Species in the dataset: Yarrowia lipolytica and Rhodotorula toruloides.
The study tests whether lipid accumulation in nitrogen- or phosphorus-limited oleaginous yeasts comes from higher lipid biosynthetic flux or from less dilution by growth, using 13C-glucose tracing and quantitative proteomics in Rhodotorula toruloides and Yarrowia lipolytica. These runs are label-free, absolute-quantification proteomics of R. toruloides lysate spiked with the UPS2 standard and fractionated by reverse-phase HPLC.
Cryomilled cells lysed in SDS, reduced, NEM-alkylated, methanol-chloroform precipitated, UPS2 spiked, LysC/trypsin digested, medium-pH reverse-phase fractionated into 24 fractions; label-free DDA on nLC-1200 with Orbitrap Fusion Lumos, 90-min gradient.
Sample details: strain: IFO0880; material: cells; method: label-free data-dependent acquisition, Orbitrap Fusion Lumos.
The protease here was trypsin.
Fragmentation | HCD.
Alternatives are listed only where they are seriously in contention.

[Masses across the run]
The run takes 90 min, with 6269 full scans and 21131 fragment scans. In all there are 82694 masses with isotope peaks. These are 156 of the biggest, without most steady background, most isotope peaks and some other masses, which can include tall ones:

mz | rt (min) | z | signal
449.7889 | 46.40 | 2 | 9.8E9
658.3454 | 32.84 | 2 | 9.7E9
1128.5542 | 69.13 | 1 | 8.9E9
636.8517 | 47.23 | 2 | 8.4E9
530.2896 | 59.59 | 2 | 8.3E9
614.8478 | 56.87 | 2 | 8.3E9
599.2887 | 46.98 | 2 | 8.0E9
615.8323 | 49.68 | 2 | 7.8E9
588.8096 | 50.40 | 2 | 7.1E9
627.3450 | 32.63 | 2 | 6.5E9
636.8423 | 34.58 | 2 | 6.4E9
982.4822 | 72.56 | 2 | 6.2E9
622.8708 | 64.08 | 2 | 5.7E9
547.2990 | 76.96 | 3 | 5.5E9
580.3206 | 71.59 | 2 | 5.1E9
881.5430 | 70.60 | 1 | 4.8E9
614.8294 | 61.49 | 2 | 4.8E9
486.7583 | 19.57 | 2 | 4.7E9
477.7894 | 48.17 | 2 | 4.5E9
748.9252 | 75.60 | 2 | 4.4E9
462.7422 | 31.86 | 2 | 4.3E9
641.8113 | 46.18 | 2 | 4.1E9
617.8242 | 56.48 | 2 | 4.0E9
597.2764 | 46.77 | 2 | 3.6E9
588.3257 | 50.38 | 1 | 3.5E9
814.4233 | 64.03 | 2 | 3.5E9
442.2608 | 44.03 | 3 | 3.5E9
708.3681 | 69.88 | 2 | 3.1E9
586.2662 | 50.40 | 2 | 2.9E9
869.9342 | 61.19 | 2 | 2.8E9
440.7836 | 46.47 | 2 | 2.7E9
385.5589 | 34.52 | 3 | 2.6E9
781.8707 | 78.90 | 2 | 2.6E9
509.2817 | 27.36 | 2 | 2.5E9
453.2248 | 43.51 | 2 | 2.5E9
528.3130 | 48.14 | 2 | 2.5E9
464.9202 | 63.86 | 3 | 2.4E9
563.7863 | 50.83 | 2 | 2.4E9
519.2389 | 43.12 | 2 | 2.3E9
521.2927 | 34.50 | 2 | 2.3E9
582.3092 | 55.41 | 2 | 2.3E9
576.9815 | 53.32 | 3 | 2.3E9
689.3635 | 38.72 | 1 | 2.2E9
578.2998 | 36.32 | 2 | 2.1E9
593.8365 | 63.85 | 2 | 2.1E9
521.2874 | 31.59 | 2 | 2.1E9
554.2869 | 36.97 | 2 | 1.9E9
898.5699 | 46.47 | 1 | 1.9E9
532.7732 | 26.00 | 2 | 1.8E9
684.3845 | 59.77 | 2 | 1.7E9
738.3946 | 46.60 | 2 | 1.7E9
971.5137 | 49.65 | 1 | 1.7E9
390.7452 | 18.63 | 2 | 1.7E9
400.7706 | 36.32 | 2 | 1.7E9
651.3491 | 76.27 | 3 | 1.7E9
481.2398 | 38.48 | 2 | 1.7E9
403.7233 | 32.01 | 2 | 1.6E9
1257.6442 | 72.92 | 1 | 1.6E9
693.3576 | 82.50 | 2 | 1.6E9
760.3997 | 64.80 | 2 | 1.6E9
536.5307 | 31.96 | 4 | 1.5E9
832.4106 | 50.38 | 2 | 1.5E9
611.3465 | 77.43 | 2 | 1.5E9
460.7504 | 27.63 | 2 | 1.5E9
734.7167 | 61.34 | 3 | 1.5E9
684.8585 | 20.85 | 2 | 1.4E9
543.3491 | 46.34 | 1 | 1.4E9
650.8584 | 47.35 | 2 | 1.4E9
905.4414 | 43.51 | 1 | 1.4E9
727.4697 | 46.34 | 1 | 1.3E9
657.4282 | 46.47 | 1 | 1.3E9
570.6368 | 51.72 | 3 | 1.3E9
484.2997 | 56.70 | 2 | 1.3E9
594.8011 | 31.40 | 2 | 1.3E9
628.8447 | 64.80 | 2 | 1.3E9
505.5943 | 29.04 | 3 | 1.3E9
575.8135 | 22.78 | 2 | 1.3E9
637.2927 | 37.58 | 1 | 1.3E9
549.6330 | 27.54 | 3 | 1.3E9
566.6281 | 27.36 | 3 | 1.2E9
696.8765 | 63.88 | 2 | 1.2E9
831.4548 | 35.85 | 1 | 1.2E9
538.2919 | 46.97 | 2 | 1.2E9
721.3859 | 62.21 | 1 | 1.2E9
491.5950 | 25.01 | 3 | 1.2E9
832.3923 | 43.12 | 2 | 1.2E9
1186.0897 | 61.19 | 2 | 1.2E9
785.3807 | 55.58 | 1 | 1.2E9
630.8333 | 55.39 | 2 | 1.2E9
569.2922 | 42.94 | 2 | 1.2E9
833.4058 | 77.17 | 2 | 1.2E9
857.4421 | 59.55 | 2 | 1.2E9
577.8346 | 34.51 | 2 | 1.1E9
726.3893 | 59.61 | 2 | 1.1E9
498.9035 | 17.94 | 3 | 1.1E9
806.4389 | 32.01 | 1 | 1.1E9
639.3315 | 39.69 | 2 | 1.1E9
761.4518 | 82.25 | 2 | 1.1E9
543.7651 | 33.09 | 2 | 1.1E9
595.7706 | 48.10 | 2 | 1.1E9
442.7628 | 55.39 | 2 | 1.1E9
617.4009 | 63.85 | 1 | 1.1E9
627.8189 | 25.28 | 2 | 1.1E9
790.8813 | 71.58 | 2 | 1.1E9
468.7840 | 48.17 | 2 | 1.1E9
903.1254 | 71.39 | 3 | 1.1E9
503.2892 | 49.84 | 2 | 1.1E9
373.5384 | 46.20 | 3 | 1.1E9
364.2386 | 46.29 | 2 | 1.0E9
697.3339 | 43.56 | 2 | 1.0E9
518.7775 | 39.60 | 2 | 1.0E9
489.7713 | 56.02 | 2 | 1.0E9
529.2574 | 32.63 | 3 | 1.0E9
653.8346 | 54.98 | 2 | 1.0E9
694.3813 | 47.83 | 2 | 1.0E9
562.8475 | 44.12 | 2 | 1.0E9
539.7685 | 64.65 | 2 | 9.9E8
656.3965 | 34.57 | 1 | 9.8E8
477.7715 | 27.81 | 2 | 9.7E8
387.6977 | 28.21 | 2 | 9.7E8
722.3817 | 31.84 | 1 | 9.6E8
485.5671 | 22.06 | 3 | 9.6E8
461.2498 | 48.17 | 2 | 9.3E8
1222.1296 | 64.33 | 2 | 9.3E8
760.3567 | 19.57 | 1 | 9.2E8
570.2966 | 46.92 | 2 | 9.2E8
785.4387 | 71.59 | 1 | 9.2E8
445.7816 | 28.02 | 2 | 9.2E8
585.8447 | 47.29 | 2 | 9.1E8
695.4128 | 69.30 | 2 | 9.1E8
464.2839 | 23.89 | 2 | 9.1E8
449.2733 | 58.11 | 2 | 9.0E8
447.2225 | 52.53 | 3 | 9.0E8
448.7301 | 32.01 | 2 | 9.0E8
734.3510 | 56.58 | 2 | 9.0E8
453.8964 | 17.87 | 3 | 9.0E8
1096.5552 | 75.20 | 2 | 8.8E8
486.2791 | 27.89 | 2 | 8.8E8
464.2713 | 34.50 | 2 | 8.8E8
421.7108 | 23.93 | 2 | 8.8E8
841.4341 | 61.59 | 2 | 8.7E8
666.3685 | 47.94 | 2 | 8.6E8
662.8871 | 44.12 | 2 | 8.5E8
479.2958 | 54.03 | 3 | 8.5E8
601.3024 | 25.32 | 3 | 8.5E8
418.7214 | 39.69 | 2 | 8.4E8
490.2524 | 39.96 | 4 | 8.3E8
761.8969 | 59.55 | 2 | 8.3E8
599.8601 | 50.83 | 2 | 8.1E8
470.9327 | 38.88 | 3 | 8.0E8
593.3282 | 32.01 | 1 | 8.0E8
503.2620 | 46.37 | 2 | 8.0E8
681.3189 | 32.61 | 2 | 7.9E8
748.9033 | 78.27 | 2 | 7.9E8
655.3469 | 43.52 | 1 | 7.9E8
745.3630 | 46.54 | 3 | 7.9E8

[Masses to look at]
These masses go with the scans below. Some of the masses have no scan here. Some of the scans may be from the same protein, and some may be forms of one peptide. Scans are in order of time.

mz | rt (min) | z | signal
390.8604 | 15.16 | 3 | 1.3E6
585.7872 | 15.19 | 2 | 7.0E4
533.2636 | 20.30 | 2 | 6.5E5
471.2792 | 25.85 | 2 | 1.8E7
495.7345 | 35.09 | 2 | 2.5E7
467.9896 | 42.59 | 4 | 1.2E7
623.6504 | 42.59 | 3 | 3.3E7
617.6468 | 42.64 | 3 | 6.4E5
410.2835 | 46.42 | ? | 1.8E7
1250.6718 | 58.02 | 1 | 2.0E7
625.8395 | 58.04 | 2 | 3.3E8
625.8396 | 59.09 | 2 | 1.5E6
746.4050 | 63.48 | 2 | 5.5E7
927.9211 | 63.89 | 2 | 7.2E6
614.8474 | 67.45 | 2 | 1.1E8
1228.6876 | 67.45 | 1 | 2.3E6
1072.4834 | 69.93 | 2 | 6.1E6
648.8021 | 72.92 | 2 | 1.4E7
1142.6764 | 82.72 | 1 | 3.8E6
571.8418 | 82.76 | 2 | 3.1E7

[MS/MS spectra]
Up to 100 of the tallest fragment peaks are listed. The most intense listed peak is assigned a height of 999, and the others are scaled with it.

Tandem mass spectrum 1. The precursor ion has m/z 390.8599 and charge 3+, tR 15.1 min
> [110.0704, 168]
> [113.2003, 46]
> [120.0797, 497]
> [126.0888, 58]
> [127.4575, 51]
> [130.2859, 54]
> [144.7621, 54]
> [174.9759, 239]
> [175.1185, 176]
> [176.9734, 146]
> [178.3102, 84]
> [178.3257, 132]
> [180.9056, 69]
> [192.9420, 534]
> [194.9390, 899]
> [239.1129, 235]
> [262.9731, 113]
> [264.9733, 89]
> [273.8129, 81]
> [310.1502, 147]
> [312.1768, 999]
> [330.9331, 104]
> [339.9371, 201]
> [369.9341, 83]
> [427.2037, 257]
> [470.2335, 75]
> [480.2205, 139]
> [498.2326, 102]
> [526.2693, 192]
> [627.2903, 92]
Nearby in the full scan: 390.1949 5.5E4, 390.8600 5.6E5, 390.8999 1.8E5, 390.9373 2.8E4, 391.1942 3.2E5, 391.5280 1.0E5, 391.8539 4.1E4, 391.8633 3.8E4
Putative IDs:
1. THASTFVDHR (95%)
Matched peaks: 175.1185 is y1, 312.1768 is y2, 427.2037 is y3, 526.2693 is y4, 239.1129 is b2, 310.1502 is b3, 498.2326 is b5, 480.2205 is b5-H2O, 627.2903 is b6-H2O, 470.2335 is a5, 110.0704 is immonium H, 120.0797 is immonium F

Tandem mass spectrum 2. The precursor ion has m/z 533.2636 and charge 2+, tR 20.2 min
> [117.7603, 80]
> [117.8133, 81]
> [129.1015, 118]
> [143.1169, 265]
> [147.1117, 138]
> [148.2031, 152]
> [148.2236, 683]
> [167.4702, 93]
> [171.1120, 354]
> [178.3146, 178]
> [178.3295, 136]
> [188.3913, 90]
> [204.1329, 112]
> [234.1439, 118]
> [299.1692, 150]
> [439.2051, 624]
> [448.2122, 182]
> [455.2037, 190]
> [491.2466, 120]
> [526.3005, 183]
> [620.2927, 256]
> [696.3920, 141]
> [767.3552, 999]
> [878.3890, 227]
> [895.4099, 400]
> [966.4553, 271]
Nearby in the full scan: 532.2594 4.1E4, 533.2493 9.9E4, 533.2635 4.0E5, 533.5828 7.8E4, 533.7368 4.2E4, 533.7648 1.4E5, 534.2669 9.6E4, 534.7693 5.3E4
Putative IDs:
1. VAQFEEQSK (99%)
Matched peaks: 147.1117 is y1, 234.1439 is y2, 491.2466 is y4, 620.2927 is y5, 767.3552 is y6, 895.4099 is y7, 448.2122 is y7(2+), 966.4553 is y8, 171.1120 is b2, 299.1692 is b3, 129.1015 is y1-H2O, 878.3890 is y7-NH3, 439.2051 is y7-H2O(2+), 143.1169 is a2

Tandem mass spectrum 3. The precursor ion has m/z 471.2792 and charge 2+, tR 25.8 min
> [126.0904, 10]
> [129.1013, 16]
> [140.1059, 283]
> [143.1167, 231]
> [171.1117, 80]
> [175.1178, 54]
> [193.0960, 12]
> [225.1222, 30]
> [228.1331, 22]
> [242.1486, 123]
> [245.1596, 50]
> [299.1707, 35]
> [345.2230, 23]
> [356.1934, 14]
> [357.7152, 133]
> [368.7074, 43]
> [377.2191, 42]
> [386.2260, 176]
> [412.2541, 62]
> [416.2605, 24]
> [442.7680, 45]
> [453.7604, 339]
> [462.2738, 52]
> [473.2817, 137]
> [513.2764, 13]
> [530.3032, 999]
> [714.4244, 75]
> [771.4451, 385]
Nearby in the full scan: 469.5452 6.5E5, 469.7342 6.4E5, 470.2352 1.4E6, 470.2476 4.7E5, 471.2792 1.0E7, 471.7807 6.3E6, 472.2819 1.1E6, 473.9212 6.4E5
Putative IDs:
1. GILAGAAVNR (25%)
Matched peaks: 175.1178 is y1, 530.3032 is y5, 771.4451 is y8, 386.2260 is y8(2+), 442.7680 is y9(2+), 171.1117 is b2, 412.2541 is b5, 513.2764 is y5-NH3, 143.1167 is a2, 462.2738 is parent-H2O(2+), 242.1486 is internal LAG, 299.1707 is internal GAAV, 356.1934 is internal AAVN

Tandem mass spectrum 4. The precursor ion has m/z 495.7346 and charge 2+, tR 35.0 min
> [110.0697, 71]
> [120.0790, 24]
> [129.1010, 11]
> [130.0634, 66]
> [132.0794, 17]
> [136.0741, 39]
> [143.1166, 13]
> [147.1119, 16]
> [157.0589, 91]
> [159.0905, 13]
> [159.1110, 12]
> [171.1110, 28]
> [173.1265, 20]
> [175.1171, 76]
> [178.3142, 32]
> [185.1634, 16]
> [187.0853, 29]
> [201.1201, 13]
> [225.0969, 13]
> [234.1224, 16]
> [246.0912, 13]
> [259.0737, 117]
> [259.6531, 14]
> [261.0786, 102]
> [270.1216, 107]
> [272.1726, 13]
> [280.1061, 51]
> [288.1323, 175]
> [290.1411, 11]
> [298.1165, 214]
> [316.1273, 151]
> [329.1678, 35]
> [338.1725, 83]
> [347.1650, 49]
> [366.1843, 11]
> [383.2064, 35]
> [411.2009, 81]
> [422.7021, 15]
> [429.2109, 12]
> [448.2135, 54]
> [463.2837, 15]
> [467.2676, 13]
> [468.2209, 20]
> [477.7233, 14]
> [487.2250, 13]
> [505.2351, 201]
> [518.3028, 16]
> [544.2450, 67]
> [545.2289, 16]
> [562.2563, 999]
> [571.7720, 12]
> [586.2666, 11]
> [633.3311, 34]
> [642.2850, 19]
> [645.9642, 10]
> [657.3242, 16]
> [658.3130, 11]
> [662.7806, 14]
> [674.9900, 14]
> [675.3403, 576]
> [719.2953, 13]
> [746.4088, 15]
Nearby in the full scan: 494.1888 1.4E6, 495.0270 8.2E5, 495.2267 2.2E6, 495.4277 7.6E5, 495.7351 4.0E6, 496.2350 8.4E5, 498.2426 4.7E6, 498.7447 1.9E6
Putative IDs:
1. EWLGGTGDR (99%)
Matched peaks: 175.1171 is y1, 290.1411 is y2, 347.1650 is y3, 448.2135 is y4, 505.2351 is y5, 562.2563 is y6, 675.3403 is y7, 338.1725 is y7(2+), 316.1273 is b2, 429.2109 is b3, 544.2450 is y6-H2O, 545.2289 is y6-NH3, 657.3242 is y7-H2O, 658.3130 is y7-NH3, 329.1678 is y7-H2O(2+), 422.7021 is y8-NH3(2+), 298.1165 is b2-H2O, 411.2009 is b3-H2O, 468.2209 is b4-H2O, 288.1323 is a2, 487.2250 is parent-NH3(2+), 143.1166 is internal LG-CO, 171.1110 is internal LG, 159.0905 is immonium W

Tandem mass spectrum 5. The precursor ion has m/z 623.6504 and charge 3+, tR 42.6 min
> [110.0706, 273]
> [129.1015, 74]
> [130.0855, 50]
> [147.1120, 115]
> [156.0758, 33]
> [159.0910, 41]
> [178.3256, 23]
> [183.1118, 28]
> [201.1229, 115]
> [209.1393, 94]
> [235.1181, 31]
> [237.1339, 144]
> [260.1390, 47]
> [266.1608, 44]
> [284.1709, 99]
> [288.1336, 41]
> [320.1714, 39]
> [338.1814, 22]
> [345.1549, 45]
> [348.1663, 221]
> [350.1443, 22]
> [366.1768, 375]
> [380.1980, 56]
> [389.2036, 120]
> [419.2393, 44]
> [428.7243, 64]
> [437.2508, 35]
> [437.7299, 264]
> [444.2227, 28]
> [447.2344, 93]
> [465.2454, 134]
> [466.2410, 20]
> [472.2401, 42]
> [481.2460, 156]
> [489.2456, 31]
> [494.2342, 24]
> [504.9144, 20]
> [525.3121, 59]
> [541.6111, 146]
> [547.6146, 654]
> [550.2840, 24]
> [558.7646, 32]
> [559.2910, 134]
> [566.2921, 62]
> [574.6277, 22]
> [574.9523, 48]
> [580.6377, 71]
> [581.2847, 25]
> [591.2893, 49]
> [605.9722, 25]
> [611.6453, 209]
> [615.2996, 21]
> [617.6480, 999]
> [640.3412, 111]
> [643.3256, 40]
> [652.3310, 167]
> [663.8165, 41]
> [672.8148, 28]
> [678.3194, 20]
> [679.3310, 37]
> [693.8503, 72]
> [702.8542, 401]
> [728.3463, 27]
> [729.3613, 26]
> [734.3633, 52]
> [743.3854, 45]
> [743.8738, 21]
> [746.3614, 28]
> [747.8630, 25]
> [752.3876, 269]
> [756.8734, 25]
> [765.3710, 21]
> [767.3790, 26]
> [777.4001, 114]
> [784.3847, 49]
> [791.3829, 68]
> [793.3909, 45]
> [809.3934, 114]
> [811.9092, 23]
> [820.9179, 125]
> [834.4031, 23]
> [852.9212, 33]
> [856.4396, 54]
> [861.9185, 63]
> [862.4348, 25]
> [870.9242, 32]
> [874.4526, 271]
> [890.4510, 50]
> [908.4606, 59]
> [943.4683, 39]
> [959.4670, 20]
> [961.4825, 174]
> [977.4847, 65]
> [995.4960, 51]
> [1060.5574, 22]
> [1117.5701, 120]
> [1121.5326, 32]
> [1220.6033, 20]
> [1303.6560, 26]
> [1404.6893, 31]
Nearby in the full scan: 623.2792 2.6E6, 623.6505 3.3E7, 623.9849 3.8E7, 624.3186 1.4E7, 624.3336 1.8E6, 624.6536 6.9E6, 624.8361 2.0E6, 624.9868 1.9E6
Putative IDs:
1. EVHVTWGVSPHDLQHK (99%)
Matched peaks: 147.1120 is y1, 284.1709 is y2, 525.3121 is y4, 640.3412 is y5, 777.4001 is y6, 389.2036 is y6(2+), 874.4526 is y7, 437.7299 is y7(2+), 961.4825 is y8, 481.2460 is y8(2+), 1060.5574 is y9, 1117.5701 is y10, 559.2910 is y10(2+), 1303.6560 is y11, 652.3310 is y11(2+), 1404.6893 is y12, 702.8542 is y12(2+), 820.9179 is y14(2+), 547.6146 is y14(3+), 580.6377 is y15(3+), 366.1768 is b3, 465.2454 is b4, 566.2921 is b5, 809.3934 is b7, 908.4606 is b8, 995.4960 is b9, 672.8148 is b12(2+), 729.3613 is b13(2+), 793.3909 is b14(2+), 861.9185 is b15(2+), 129.1015 is y1-H2O, 130.0855 is y1-NH3, 266.1608 is y2-H2O, 380.1980 is y6-H2O(2+), 856.4396 is y7-H2O, 428.7243 is y7-H2O(2+), 943.4683 is y8-H2O, 472.2401 is y8-H2O(2+), 550.2840 is y10-H2O(2+), 643.3256 is y11-H2O(2+), 693.8503 is y12-H2O(2+), 743.3854 is y13-H2O(2+), 743.8738 is y13-NH3(2+), 811.9092 is y14-H2O(2+), 348.1663 is b3-H2O, 447.2344 is b4-H2O, 734.3633 is b6-H2O, 791.3829 is b7-H2O, 890.4510 is b8-H2O, 977.4847 is b9-H2O, 489.2456 is b9-H2O(2+), 663.8165 is b12-H2O(2+), 784.3847 is b14-H2O(2+), 852.9212 is b15-H2O(2+), 201.1229 is a2, 338.1814 is a3, 437.2508 is a4, 617.6480 is parent-H2O(3+), 209.1393 is internal VH-CO, 235.1181 is internal PH, 237.1339 is internal VH, 260.1390 is internal TW-CO, 288.1336 is internal TW, 345.1549 is internal TWG, 350.1443 is internal PHD, 444.2227 is internal VTWG, 494.2342 is internal HDLQ, 591.2893 is internal PHDLQ, 728.3463 is internal PHDLQH, 110.0706 is immonium H, 159.0910 is immonium W

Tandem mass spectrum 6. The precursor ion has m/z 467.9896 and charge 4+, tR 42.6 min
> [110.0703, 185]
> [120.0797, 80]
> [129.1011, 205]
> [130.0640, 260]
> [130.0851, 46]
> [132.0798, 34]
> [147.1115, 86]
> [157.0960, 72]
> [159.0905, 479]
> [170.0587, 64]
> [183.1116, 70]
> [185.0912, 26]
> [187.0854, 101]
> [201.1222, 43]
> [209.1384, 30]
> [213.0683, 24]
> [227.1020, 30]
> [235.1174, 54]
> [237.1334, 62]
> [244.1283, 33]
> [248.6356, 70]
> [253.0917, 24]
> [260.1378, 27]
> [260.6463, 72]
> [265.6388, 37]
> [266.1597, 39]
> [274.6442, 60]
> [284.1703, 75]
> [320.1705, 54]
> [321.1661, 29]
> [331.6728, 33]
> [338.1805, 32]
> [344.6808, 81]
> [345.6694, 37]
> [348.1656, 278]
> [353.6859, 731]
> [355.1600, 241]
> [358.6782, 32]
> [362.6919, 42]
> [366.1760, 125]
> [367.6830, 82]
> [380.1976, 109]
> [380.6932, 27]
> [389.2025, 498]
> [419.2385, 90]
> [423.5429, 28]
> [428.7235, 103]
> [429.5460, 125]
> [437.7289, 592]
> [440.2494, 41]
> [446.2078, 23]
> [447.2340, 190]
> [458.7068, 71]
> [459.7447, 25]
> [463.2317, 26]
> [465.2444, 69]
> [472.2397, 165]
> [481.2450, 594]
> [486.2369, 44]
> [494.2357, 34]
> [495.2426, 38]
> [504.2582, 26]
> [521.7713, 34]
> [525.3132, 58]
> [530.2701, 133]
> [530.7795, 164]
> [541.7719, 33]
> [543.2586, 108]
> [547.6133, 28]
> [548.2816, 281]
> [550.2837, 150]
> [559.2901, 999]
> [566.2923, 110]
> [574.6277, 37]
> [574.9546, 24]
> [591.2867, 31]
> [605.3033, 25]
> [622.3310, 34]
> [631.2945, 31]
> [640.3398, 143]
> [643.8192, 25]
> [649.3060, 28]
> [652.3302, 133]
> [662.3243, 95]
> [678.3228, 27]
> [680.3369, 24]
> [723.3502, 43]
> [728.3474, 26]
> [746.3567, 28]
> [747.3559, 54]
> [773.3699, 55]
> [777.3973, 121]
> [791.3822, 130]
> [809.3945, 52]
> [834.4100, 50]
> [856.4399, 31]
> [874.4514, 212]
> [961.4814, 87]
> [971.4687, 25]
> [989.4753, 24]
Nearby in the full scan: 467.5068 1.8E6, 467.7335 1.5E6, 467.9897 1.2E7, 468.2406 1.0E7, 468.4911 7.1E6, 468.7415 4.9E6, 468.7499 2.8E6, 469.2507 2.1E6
Same neutral mass as scan 5, in a different charge state and at about the same time. Recurring here: scan 5's y6(2+), y7, y7(2+), y8, y8(2+), y10(2+), y11(2+) and y14(3+).
Putative IDs:
1. EVHVTWGVSPHDLQHK (99%)
Matched peaks: 147.1115 is y1, 284.1703 is y2, 525.3132 is y4, 640.3398 is y5, 777.3973 is y6, 389.2025 is y6(2+), 874.4514 is y7, 437.7289 is y7(2+), 961.4814 is y8, 481.2450 is y8(2+), 321.1661 is y8(3+), 530.7795 is y9(2+), 559.2901 is y10(2+), 652.3302 is y11(2+), 547.6133 is y14(3+), 366.1760 is b3, 465.2444 is b4, 566.2923 is b5, 809.3945 is b7, 129.1011 is y1-H2O, 130.0851 is y1-NH3, 266.1597 is y2-H2O, 622.3310 is y5-H2O, 380.1976 is y6-H2O(2+), 380.6932 is y6-NH3(2+), 856.4399 is y7-H2O, 428.7235 is y7-H2O(2+), 472.2397 is y8-H2O(2+), 521.7713 is y9-H2O(2+), 550.2837 is y10-H2O(2+), 643.8192 is y11-NH3(2+), 348.1656 is b3-H2O, 447.2340 is b4-H2O, 548.2816 is b5-H2O, 274.6442 is b5-H2O(2+), 367.6830 is b6-H2O(2+), 791.3822 is b7-H2O, 201.1222 is a2, 338.1805 is a3, 157.0960 is internal GV, 185.0912 is internal SP, 209.1384 is internal VH-CO, 235.1174 is internal PH, 237.1334 is internal VH, 244.1283 is internal GVS, 253.0917 is internal HD, 463.2317 is internal PHDL, 494.2357 is internal HDLQ, 591.2867 is internal PHDLQ, 728.3474 is internal PHDLQH, 110.0703 is immonium H, 159.0905 is immonium W

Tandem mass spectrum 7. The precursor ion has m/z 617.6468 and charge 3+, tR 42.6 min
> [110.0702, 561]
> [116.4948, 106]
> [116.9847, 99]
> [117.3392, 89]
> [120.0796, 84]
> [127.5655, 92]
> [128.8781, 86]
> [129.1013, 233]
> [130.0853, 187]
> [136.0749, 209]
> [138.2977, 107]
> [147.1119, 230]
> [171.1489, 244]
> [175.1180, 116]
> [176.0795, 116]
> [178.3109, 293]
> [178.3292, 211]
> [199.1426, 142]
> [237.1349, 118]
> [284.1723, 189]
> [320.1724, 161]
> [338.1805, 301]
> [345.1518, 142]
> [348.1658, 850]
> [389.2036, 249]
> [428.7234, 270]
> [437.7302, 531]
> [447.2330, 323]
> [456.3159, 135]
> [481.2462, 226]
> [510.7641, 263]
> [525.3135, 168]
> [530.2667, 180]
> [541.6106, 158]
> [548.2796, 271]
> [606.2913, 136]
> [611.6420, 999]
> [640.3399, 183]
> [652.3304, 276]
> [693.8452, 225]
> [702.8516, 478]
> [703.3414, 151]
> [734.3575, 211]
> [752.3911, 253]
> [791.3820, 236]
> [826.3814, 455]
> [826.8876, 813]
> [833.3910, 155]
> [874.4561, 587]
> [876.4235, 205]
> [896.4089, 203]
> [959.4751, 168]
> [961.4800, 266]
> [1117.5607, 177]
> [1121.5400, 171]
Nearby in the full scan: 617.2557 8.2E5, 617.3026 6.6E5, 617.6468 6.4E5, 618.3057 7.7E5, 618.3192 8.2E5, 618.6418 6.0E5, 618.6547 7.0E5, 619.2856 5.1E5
Relative to scan 6, the neutral mass is about 18.01 Da lighter. The peaks in common include scan 6's y4, y5, y6(2+), y7, y7(2+), y8, y8(2+) and y11(2+). Shifted by that mass: that scan's b3 to 348.1658, b4 to 447.2330, b5 to 548.2796, b7 to 791.3820.
Putative IDs:
1. [Glu->pyro-Glu]-EVHVTWGVSPHDLQHK (75%)
Matched peaks: 147.1119 is y1, 284.1723 is y2, 525.3135 is y4, 640.3399 is y5, 389.2036 is y6(2+), 874.4561 is y7, 437.7302 is y7(2+), 961.4800 is y8, 481.2462 is y8(2+), 1117.5607 is y10, 652.3304 is y11(2+), 702.8516 is y12(2+), 752.3911 is y13(2+), 348.1658 is b3, 447.2330 is b4, 548.2796 is b5, 734.3575 is b6, 791.3820 is b7, 606.2913 is b11(2+), 129.1013 is y1-H2O, 130.0853 is y1-NH3, 428.7234 is y7-H2O(2+), 693.8452 is y12-H2O(2+), 530.2667 is b5-H2O, 959.4751 is b9-H2O, 320.1724 is a3, 611.6420 is parent-H2O(3+), 237.1349 is internal VH, 338.1805 is internal HVT, 110.0702 is immonium H

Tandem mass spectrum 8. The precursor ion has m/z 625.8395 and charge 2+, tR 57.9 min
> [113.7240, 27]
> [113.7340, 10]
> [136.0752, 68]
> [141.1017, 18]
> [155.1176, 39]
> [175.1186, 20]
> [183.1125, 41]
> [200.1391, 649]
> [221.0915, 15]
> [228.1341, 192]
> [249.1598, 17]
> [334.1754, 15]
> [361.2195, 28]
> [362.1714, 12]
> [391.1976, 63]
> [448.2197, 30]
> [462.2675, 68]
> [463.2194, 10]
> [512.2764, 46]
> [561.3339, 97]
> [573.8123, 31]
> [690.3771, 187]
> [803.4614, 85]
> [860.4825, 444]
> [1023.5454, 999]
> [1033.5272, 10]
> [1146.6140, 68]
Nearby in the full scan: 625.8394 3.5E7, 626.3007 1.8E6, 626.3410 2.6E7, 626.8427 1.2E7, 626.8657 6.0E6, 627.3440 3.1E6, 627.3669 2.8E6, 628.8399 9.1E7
Putative IDs:
1. NIYGLEVTSVR (99%)
Matched peaks: 175.1186 is y1, 361.2195 is y3, 462.2675 is y4, 561.3339 is y5, 690.3771 is y6, 803.4614 is y7, 860.4825 is y8, 1023.5454 is y9, 512.2764 is y9(2+), 228.1341 is b2, 391.1976 is b3, 448.2197 is b4, 200.1391 is a2, 221.0915 is internal YG, 334.1754 is internal IYG, 463.2194 is internal YGLE, 136.0752 is immonium Y

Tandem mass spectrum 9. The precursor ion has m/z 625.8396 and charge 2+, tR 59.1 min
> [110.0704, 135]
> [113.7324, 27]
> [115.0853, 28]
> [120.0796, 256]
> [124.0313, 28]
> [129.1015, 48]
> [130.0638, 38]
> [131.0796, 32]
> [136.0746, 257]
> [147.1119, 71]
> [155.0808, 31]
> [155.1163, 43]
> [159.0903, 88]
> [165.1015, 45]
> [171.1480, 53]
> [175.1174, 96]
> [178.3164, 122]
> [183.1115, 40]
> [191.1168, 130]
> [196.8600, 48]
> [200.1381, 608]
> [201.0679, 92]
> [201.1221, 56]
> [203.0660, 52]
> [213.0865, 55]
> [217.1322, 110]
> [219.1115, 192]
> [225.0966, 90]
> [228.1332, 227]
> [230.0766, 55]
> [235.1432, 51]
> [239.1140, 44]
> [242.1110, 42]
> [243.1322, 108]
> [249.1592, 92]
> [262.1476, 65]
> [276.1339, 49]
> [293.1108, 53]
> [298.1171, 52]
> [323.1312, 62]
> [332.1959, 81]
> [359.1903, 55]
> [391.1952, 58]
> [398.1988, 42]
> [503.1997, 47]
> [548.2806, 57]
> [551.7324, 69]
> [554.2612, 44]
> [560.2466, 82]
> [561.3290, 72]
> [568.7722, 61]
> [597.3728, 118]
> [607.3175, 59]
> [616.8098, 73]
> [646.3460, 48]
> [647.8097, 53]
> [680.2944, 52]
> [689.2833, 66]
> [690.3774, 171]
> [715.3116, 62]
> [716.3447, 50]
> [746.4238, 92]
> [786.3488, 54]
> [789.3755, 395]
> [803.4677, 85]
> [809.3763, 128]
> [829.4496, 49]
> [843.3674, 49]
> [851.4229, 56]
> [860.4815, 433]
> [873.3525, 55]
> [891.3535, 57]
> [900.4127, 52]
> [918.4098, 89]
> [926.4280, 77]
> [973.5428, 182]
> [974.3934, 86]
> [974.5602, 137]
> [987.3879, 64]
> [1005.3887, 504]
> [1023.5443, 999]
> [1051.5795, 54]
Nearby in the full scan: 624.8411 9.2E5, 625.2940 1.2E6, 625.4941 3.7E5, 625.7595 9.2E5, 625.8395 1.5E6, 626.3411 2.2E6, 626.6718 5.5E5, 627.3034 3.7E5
Same precursor as scan 8. The peaks in common include that scan's b2, b3, y1, y5, y6, y7, y8 and y9.
Putative IDs:
1. NIYGLEVTSVR (99%)
Matched peaks: 175.1174 is y1, 561.3290 is y5, 690.3774 is y6, 803.4677 is y7, 860.4815 is y8, 1023.5443 is y9, 228.1332 is b2, 391.1952 is b3, 200.1381 is a2, 136.0746 is immonium Y

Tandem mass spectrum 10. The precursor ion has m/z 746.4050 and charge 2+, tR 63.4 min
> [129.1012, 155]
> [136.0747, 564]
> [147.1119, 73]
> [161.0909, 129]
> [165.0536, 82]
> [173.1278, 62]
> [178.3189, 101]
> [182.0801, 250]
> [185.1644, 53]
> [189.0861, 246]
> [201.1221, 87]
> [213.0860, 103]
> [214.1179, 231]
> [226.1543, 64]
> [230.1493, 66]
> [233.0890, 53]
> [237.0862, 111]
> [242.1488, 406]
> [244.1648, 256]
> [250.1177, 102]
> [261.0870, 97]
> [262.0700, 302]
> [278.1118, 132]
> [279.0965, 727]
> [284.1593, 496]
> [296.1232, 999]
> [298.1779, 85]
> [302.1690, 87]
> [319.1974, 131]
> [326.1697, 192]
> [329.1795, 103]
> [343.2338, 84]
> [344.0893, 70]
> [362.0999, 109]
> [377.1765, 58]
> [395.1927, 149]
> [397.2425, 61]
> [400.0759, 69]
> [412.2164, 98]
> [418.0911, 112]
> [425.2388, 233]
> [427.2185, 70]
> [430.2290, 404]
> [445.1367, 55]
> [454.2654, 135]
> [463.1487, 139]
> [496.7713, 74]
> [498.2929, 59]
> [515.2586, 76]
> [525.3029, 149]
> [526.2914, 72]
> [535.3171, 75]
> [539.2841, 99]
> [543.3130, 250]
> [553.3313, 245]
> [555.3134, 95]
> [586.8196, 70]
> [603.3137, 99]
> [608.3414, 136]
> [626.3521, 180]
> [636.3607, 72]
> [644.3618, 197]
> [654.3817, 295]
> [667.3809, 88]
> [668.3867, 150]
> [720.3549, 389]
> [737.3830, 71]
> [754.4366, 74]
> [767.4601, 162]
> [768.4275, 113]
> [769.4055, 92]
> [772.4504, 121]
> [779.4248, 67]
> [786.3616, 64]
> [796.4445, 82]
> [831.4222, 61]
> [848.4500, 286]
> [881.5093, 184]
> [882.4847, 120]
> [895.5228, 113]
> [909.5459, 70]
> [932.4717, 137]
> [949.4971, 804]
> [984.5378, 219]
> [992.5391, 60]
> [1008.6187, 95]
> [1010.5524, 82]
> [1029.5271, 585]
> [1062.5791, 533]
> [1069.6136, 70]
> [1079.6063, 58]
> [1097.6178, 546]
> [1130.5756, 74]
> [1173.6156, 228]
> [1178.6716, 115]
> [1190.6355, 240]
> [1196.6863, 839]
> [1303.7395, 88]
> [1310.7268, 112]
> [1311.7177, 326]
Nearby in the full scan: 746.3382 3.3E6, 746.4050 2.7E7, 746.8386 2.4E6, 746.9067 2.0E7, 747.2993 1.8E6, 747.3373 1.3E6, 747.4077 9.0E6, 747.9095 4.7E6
Putative IDs:
1. TSLQLTKPDIVNY (99%)
Matched peaks: 182.0801 is y1, 296.1232 is y2, 395.1927 is y3, 720.3549 is y6, 848.4500 is y7, 949.4971 is y8, 1062.5791 is y9, 1190.6355 is y10, 189.0861 is b2, 302.1690 is b3, 430.2290 is b4, 543.3130 is b5, 644.3618 is b6, 772.4504 is b7, 984.5378 is b9, 1097.6178 is b10, 1196.6863 is b11, 1310.7268 is b12, 278.1118 is y2-H2O, 279.0965 is y2-NH3, 831.4222 is y7-NH3, 932.4717 is y8-NH3, 1173.6156 is y10-NH3, 586.8196 is y10-H2O(2+), 284.1593 is b3-H2O, 412.2164 is b4-H2O, 525.3029 is b5-H2O, 526.2914 is b5-NH3, 626.3521 is b6-H2O, 754.4366 is b7-H2O, 1079.6063 is b10-H2O, 1178.6716 is b11-H2O, 161.0909 is a2, 173.1278 is internal SL-CO, 201.1221 is internal SL, 213.0860 is internal PD, 214.1179 is internal VN, 226.1543 is internal KP, 230.1493 is internal TK, 242.1488 is internal LQ, 326.1697 is internal PDI, 329.1795 is internal SLQ, 343.2338 is internal LTK, 425.2388 is internal PDIV, 454.2654 is internal KPDI, 539.2841 is internal PDIVN, 136.0747 is immonium Y

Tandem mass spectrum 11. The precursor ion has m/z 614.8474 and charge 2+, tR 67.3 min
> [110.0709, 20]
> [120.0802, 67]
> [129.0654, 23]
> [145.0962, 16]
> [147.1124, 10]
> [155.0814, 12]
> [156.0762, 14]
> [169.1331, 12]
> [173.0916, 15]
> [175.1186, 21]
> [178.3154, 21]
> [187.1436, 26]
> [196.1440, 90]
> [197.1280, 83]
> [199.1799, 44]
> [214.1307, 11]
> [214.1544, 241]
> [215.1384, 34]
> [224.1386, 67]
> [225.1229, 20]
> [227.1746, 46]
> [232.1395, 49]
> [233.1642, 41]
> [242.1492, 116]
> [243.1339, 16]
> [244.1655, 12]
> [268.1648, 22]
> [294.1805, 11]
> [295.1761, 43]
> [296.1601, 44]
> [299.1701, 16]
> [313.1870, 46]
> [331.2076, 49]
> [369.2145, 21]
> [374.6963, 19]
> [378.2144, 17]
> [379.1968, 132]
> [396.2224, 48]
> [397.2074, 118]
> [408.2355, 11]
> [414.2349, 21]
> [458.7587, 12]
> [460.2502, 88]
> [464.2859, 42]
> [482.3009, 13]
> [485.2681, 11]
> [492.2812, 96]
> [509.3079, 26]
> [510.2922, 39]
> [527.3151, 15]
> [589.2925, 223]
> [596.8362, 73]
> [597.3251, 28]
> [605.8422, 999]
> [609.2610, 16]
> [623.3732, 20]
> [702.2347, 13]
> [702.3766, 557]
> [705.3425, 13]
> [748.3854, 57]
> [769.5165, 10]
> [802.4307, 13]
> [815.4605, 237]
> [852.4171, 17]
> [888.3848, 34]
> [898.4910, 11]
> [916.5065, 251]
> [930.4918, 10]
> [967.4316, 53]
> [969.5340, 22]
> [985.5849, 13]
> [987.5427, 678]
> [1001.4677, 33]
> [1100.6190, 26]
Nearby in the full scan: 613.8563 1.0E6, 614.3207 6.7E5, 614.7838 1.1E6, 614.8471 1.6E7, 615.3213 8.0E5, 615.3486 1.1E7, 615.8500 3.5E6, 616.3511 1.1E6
Putative IDs:
1. QIATILEEVGR (99%)
Matched peaks: 175.1186 is y1, 232.1395 is y2, 331.2076 is y3, 460.2502 is y4, 589.2925 is y5, 702.3766 is y6, 815.4605 is y7, 408.2355 is y7(2+), 916.5065 is y8, 458.7587 is y8(2+), 987.5427 is y9, 1100.6190 is y10, 242.1492 is b2, 313.1870 is b3, 414.2349 is b4, 527.3151 is b5, 898.4910 is b8, 214.1307 is y2-H2O, 969.5340 is y9-H2O, 485.2681 is y9-H2O(2+), 224.1386 is b2-H2O, 225.1229 is b2-NH3, 295.1761 is b3-H2O, 296.1601 is b3-NH3, 396.2224 is b4-H2O, 397.2074 is b4-NH3, 509.3079 is b5-H2O, 510.2922 is b5-NH3, 623.3732 is b6-NH3, 214.1544 is a2, 605.8422 is parent-H2O(2+), 145.0962 is internal AT-CO, 155.0814 is internal AT-H2O, 173.0916 is internal AT, 187.1436 is internal TI-CO, 197.1280 is internal TI-H2O, 199.1799 is internal IL-CO, 215.1384 is internal TI, 227.1746 is internal IL, 243.1339 is internal LE

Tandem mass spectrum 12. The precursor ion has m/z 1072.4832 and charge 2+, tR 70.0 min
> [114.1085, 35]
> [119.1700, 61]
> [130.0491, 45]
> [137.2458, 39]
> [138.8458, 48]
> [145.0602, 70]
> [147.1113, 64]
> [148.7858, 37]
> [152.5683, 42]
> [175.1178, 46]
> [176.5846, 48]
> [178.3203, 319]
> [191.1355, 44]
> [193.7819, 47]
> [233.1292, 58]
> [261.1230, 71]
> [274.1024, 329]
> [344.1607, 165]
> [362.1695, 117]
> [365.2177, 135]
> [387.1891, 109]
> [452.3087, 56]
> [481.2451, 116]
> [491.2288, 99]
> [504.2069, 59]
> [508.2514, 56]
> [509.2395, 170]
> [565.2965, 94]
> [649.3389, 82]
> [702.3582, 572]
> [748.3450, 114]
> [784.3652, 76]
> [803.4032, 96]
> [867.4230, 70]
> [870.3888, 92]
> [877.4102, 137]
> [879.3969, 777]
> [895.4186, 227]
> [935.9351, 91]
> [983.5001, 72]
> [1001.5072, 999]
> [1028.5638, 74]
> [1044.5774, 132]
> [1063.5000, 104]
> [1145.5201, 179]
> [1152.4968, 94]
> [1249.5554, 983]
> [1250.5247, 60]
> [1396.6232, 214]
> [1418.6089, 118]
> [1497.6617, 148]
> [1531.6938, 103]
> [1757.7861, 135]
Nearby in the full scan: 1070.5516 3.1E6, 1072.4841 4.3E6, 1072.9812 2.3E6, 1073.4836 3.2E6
Putative IDs:
1. SGELPYTFPC[Trioxidation]PTTHAEFAK (90%)
Matched peaks: 147.1113 is y1, 365.2177 is y3, 565.2965 is y5, 702.3582 is y6, 803.4032 is y7, 1001.5072 is y9, 1152.4968 is y10, 1249.5554 is y11, 1396.6232 is y12, 1497.6617 is y13, 1757.7861 is y15, 879.3969 is y15(2+), 935.9351 is y16(2+), 145.0602 is b2, 274.1024 is b3, 387.1891 is b4, 748.3450 is b7, 895.4186 is b8, 983.5001 is y9-H2O, 870.3888 is y15-H2O(2+), 877.4102 is b8-H2O, 867.4230 is a8, 233.1292 is internal PY-CO, 261.1230 is internal PY, 344.1607 is internal PYT-H2O, 362.1695 is internal PYT, 508.2514 is internal PTTHA, 509.2395 is internal PYTF

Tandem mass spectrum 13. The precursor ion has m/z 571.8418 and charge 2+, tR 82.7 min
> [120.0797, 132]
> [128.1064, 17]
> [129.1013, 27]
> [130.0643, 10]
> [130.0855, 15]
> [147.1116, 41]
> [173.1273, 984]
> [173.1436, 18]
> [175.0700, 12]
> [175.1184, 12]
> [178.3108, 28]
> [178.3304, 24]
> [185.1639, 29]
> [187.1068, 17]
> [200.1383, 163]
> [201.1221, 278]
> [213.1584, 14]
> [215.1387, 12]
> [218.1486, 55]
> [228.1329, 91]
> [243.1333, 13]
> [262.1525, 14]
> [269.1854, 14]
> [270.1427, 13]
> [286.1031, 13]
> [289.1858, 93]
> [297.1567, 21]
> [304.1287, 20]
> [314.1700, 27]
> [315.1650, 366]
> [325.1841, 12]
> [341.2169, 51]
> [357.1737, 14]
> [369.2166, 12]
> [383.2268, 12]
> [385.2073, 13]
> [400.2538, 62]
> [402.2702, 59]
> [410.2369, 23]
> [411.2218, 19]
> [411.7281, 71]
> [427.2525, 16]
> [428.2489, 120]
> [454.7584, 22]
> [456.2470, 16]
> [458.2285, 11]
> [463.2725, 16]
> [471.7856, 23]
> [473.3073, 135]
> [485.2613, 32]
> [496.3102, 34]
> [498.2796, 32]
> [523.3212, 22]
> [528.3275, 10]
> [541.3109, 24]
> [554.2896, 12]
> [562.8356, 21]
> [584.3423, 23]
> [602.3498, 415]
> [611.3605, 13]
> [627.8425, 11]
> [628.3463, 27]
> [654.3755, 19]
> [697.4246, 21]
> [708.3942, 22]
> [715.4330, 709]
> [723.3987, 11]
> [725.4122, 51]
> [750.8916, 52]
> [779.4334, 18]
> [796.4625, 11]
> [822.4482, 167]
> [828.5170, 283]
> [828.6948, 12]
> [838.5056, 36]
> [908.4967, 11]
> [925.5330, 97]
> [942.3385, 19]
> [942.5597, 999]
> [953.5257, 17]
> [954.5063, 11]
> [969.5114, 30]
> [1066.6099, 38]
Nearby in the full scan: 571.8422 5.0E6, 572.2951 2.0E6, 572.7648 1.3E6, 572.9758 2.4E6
Putative IDs:
1. SINLLEALAAK (99%)
Matched peaks: 147.1116 is y1, 218.1486 is y2, 289.1858 is y3, 402.2702 is y4, 473.3073 is y5, 602.3498 is y6, 715.4330 is y7, 828.5170 is y8, 942.5597 is y9, 471.7856 is y9(2+), 528.3275 is y10(2+), 201.1221 is b2, 315.1650 is b3, 428.2489 is b4, 925.5330 is b9, 129.1013 is y1-H2O, 130.0855 is y1-NH3, 200.1383 is y2-H2O, 584.3423 is y6-H2O, 697.4246 is y7-H2O, 463.2725 is y9-NH3(2+), 297.1567 is b3-H2O, 410.2369 is b4-H2O, 411.2218 is b4-NH3, 523.3212 is b5-H2O, 723.3987 is b7-H2O, 173.1273 is a2, 400.2538 is a4, 562.8356 is parent-H2O(2+), 215.1387 is internal LE-CO, 228.1329 is internal IN, 243.1333 is internal LE, 314.1700 is internal LEA, 341.2169 is internal INL, 385.2073 is internal EALA, 427.2525 is internal LLEA

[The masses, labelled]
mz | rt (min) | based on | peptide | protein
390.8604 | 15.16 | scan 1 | THASTFVDHR | Nucleolar protein 14 (A0A2T0AA50)
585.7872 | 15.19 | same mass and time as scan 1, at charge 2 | THASTFVDHR | Nucleolar protein 14 (A0A2T0AA50)
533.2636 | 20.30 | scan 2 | VAQFEEQSK | Nucleolar protein 14 (A0A2T0AA50)
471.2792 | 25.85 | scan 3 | GILAGAAVNR (only a guess) | a variant or close relative of Nucleolar protein 14 (A0A2T0AA50), if the peptide is right
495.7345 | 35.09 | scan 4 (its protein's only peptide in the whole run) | EWLGGTGDR | BY PROTMAP: gi|472580751|gb|EMS18529.1| myosin regulatory light chain 9 [Rhodosporidium toruloides NP11] gi|647402977|emb|CDR49165.1| RHTO0S23e02058g1_1 [Rhodosporidium toruloides] (A0A0K3CAH7) (rests on one peptide)
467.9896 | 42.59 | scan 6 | EVHVTWGVSPHDLQHK | Translation initiation factor 3 N-terminal domain-containing protein (A0A2T0A3D3)
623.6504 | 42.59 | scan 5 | EVHVTWGVSPHDLQHK | Translation initiation factor 3 N-terminal domain-containing protein (A0A2T0A3D3)
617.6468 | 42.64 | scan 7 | [Glu->pyro-Glu]-EVHVTWGVSPHDLQHK (uncertain) | Translation initiation factor 3 N-terminal domain-containing protein (A0A2T0A3D3), if the peptide is right
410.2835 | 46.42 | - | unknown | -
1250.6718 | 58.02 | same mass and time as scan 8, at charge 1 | NIYGLEVTSVR | FGENESH: predicted gene_2.406 protein (A0A0K3CDY1)
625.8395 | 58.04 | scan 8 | NIYGLEVTSVR | FGENESH: predicted gene_2.406 protein (A0A0K3CDY1)
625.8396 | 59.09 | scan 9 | NIYGLEVTSVR | FGENESH: predicted gene_2.406 protein (A0A0K3CDY1)
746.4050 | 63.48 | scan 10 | TSLQLTKPDIVNY | FGENESH: predicted gene_2.406 protein (A0A0K3CDY1)
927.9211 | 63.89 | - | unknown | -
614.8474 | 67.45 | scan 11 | QIATILEEVGR | Translation initiation factor 3 N-terminal domain-containing protein (A0A2T0A3D3)
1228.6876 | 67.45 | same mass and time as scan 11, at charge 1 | QIATILEEVGR | Translation initiation factor 3 N-terminal domain-containing protein (A0A2T0A3D3)
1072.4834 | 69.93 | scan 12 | SGELPYTFPC[Trioxidation]PTTHAEFAK | Nucleolar protein 14 (A0A2T0AA50)
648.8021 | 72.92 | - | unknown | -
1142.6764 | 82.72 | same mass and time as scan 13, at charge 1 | SINLLEALAAK | Nucleolar protein 14 (A0A2T0AA50)
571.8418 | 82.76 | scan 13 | SINLLEALAAK | Nucleolar protein 14 (A0A2T0AA50)

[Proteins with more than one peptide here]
- Scans 1, 2, 12 and 13: 4 peptides of Nucleolar protein 14 (AAT19DRAFT_13905, A0A2T0AA50). These scans cover residues 109-118, 577-595, 763-771 and 831-841 of its 1067 residues. Scan 3 may belong here too.
- Scans 5, 6 and 11: 2 peptides of Translation initiation factor 3 N-terminal domain-containing protein (AAT19DRAFT_16427, A0A2T0A3D3). These scans cover residues 169-184 and 222-232 of its 265 residues. Scan 7 may belong here too.
- Scans 8, 9 and 10: 2 peptides of FGENESH: predicted gene_2.406 protein (FGENESH: predicted gene_2.406, A0A0K3CDY1). These scans cover residues 151-163 and 166-176 of its 1773 residues.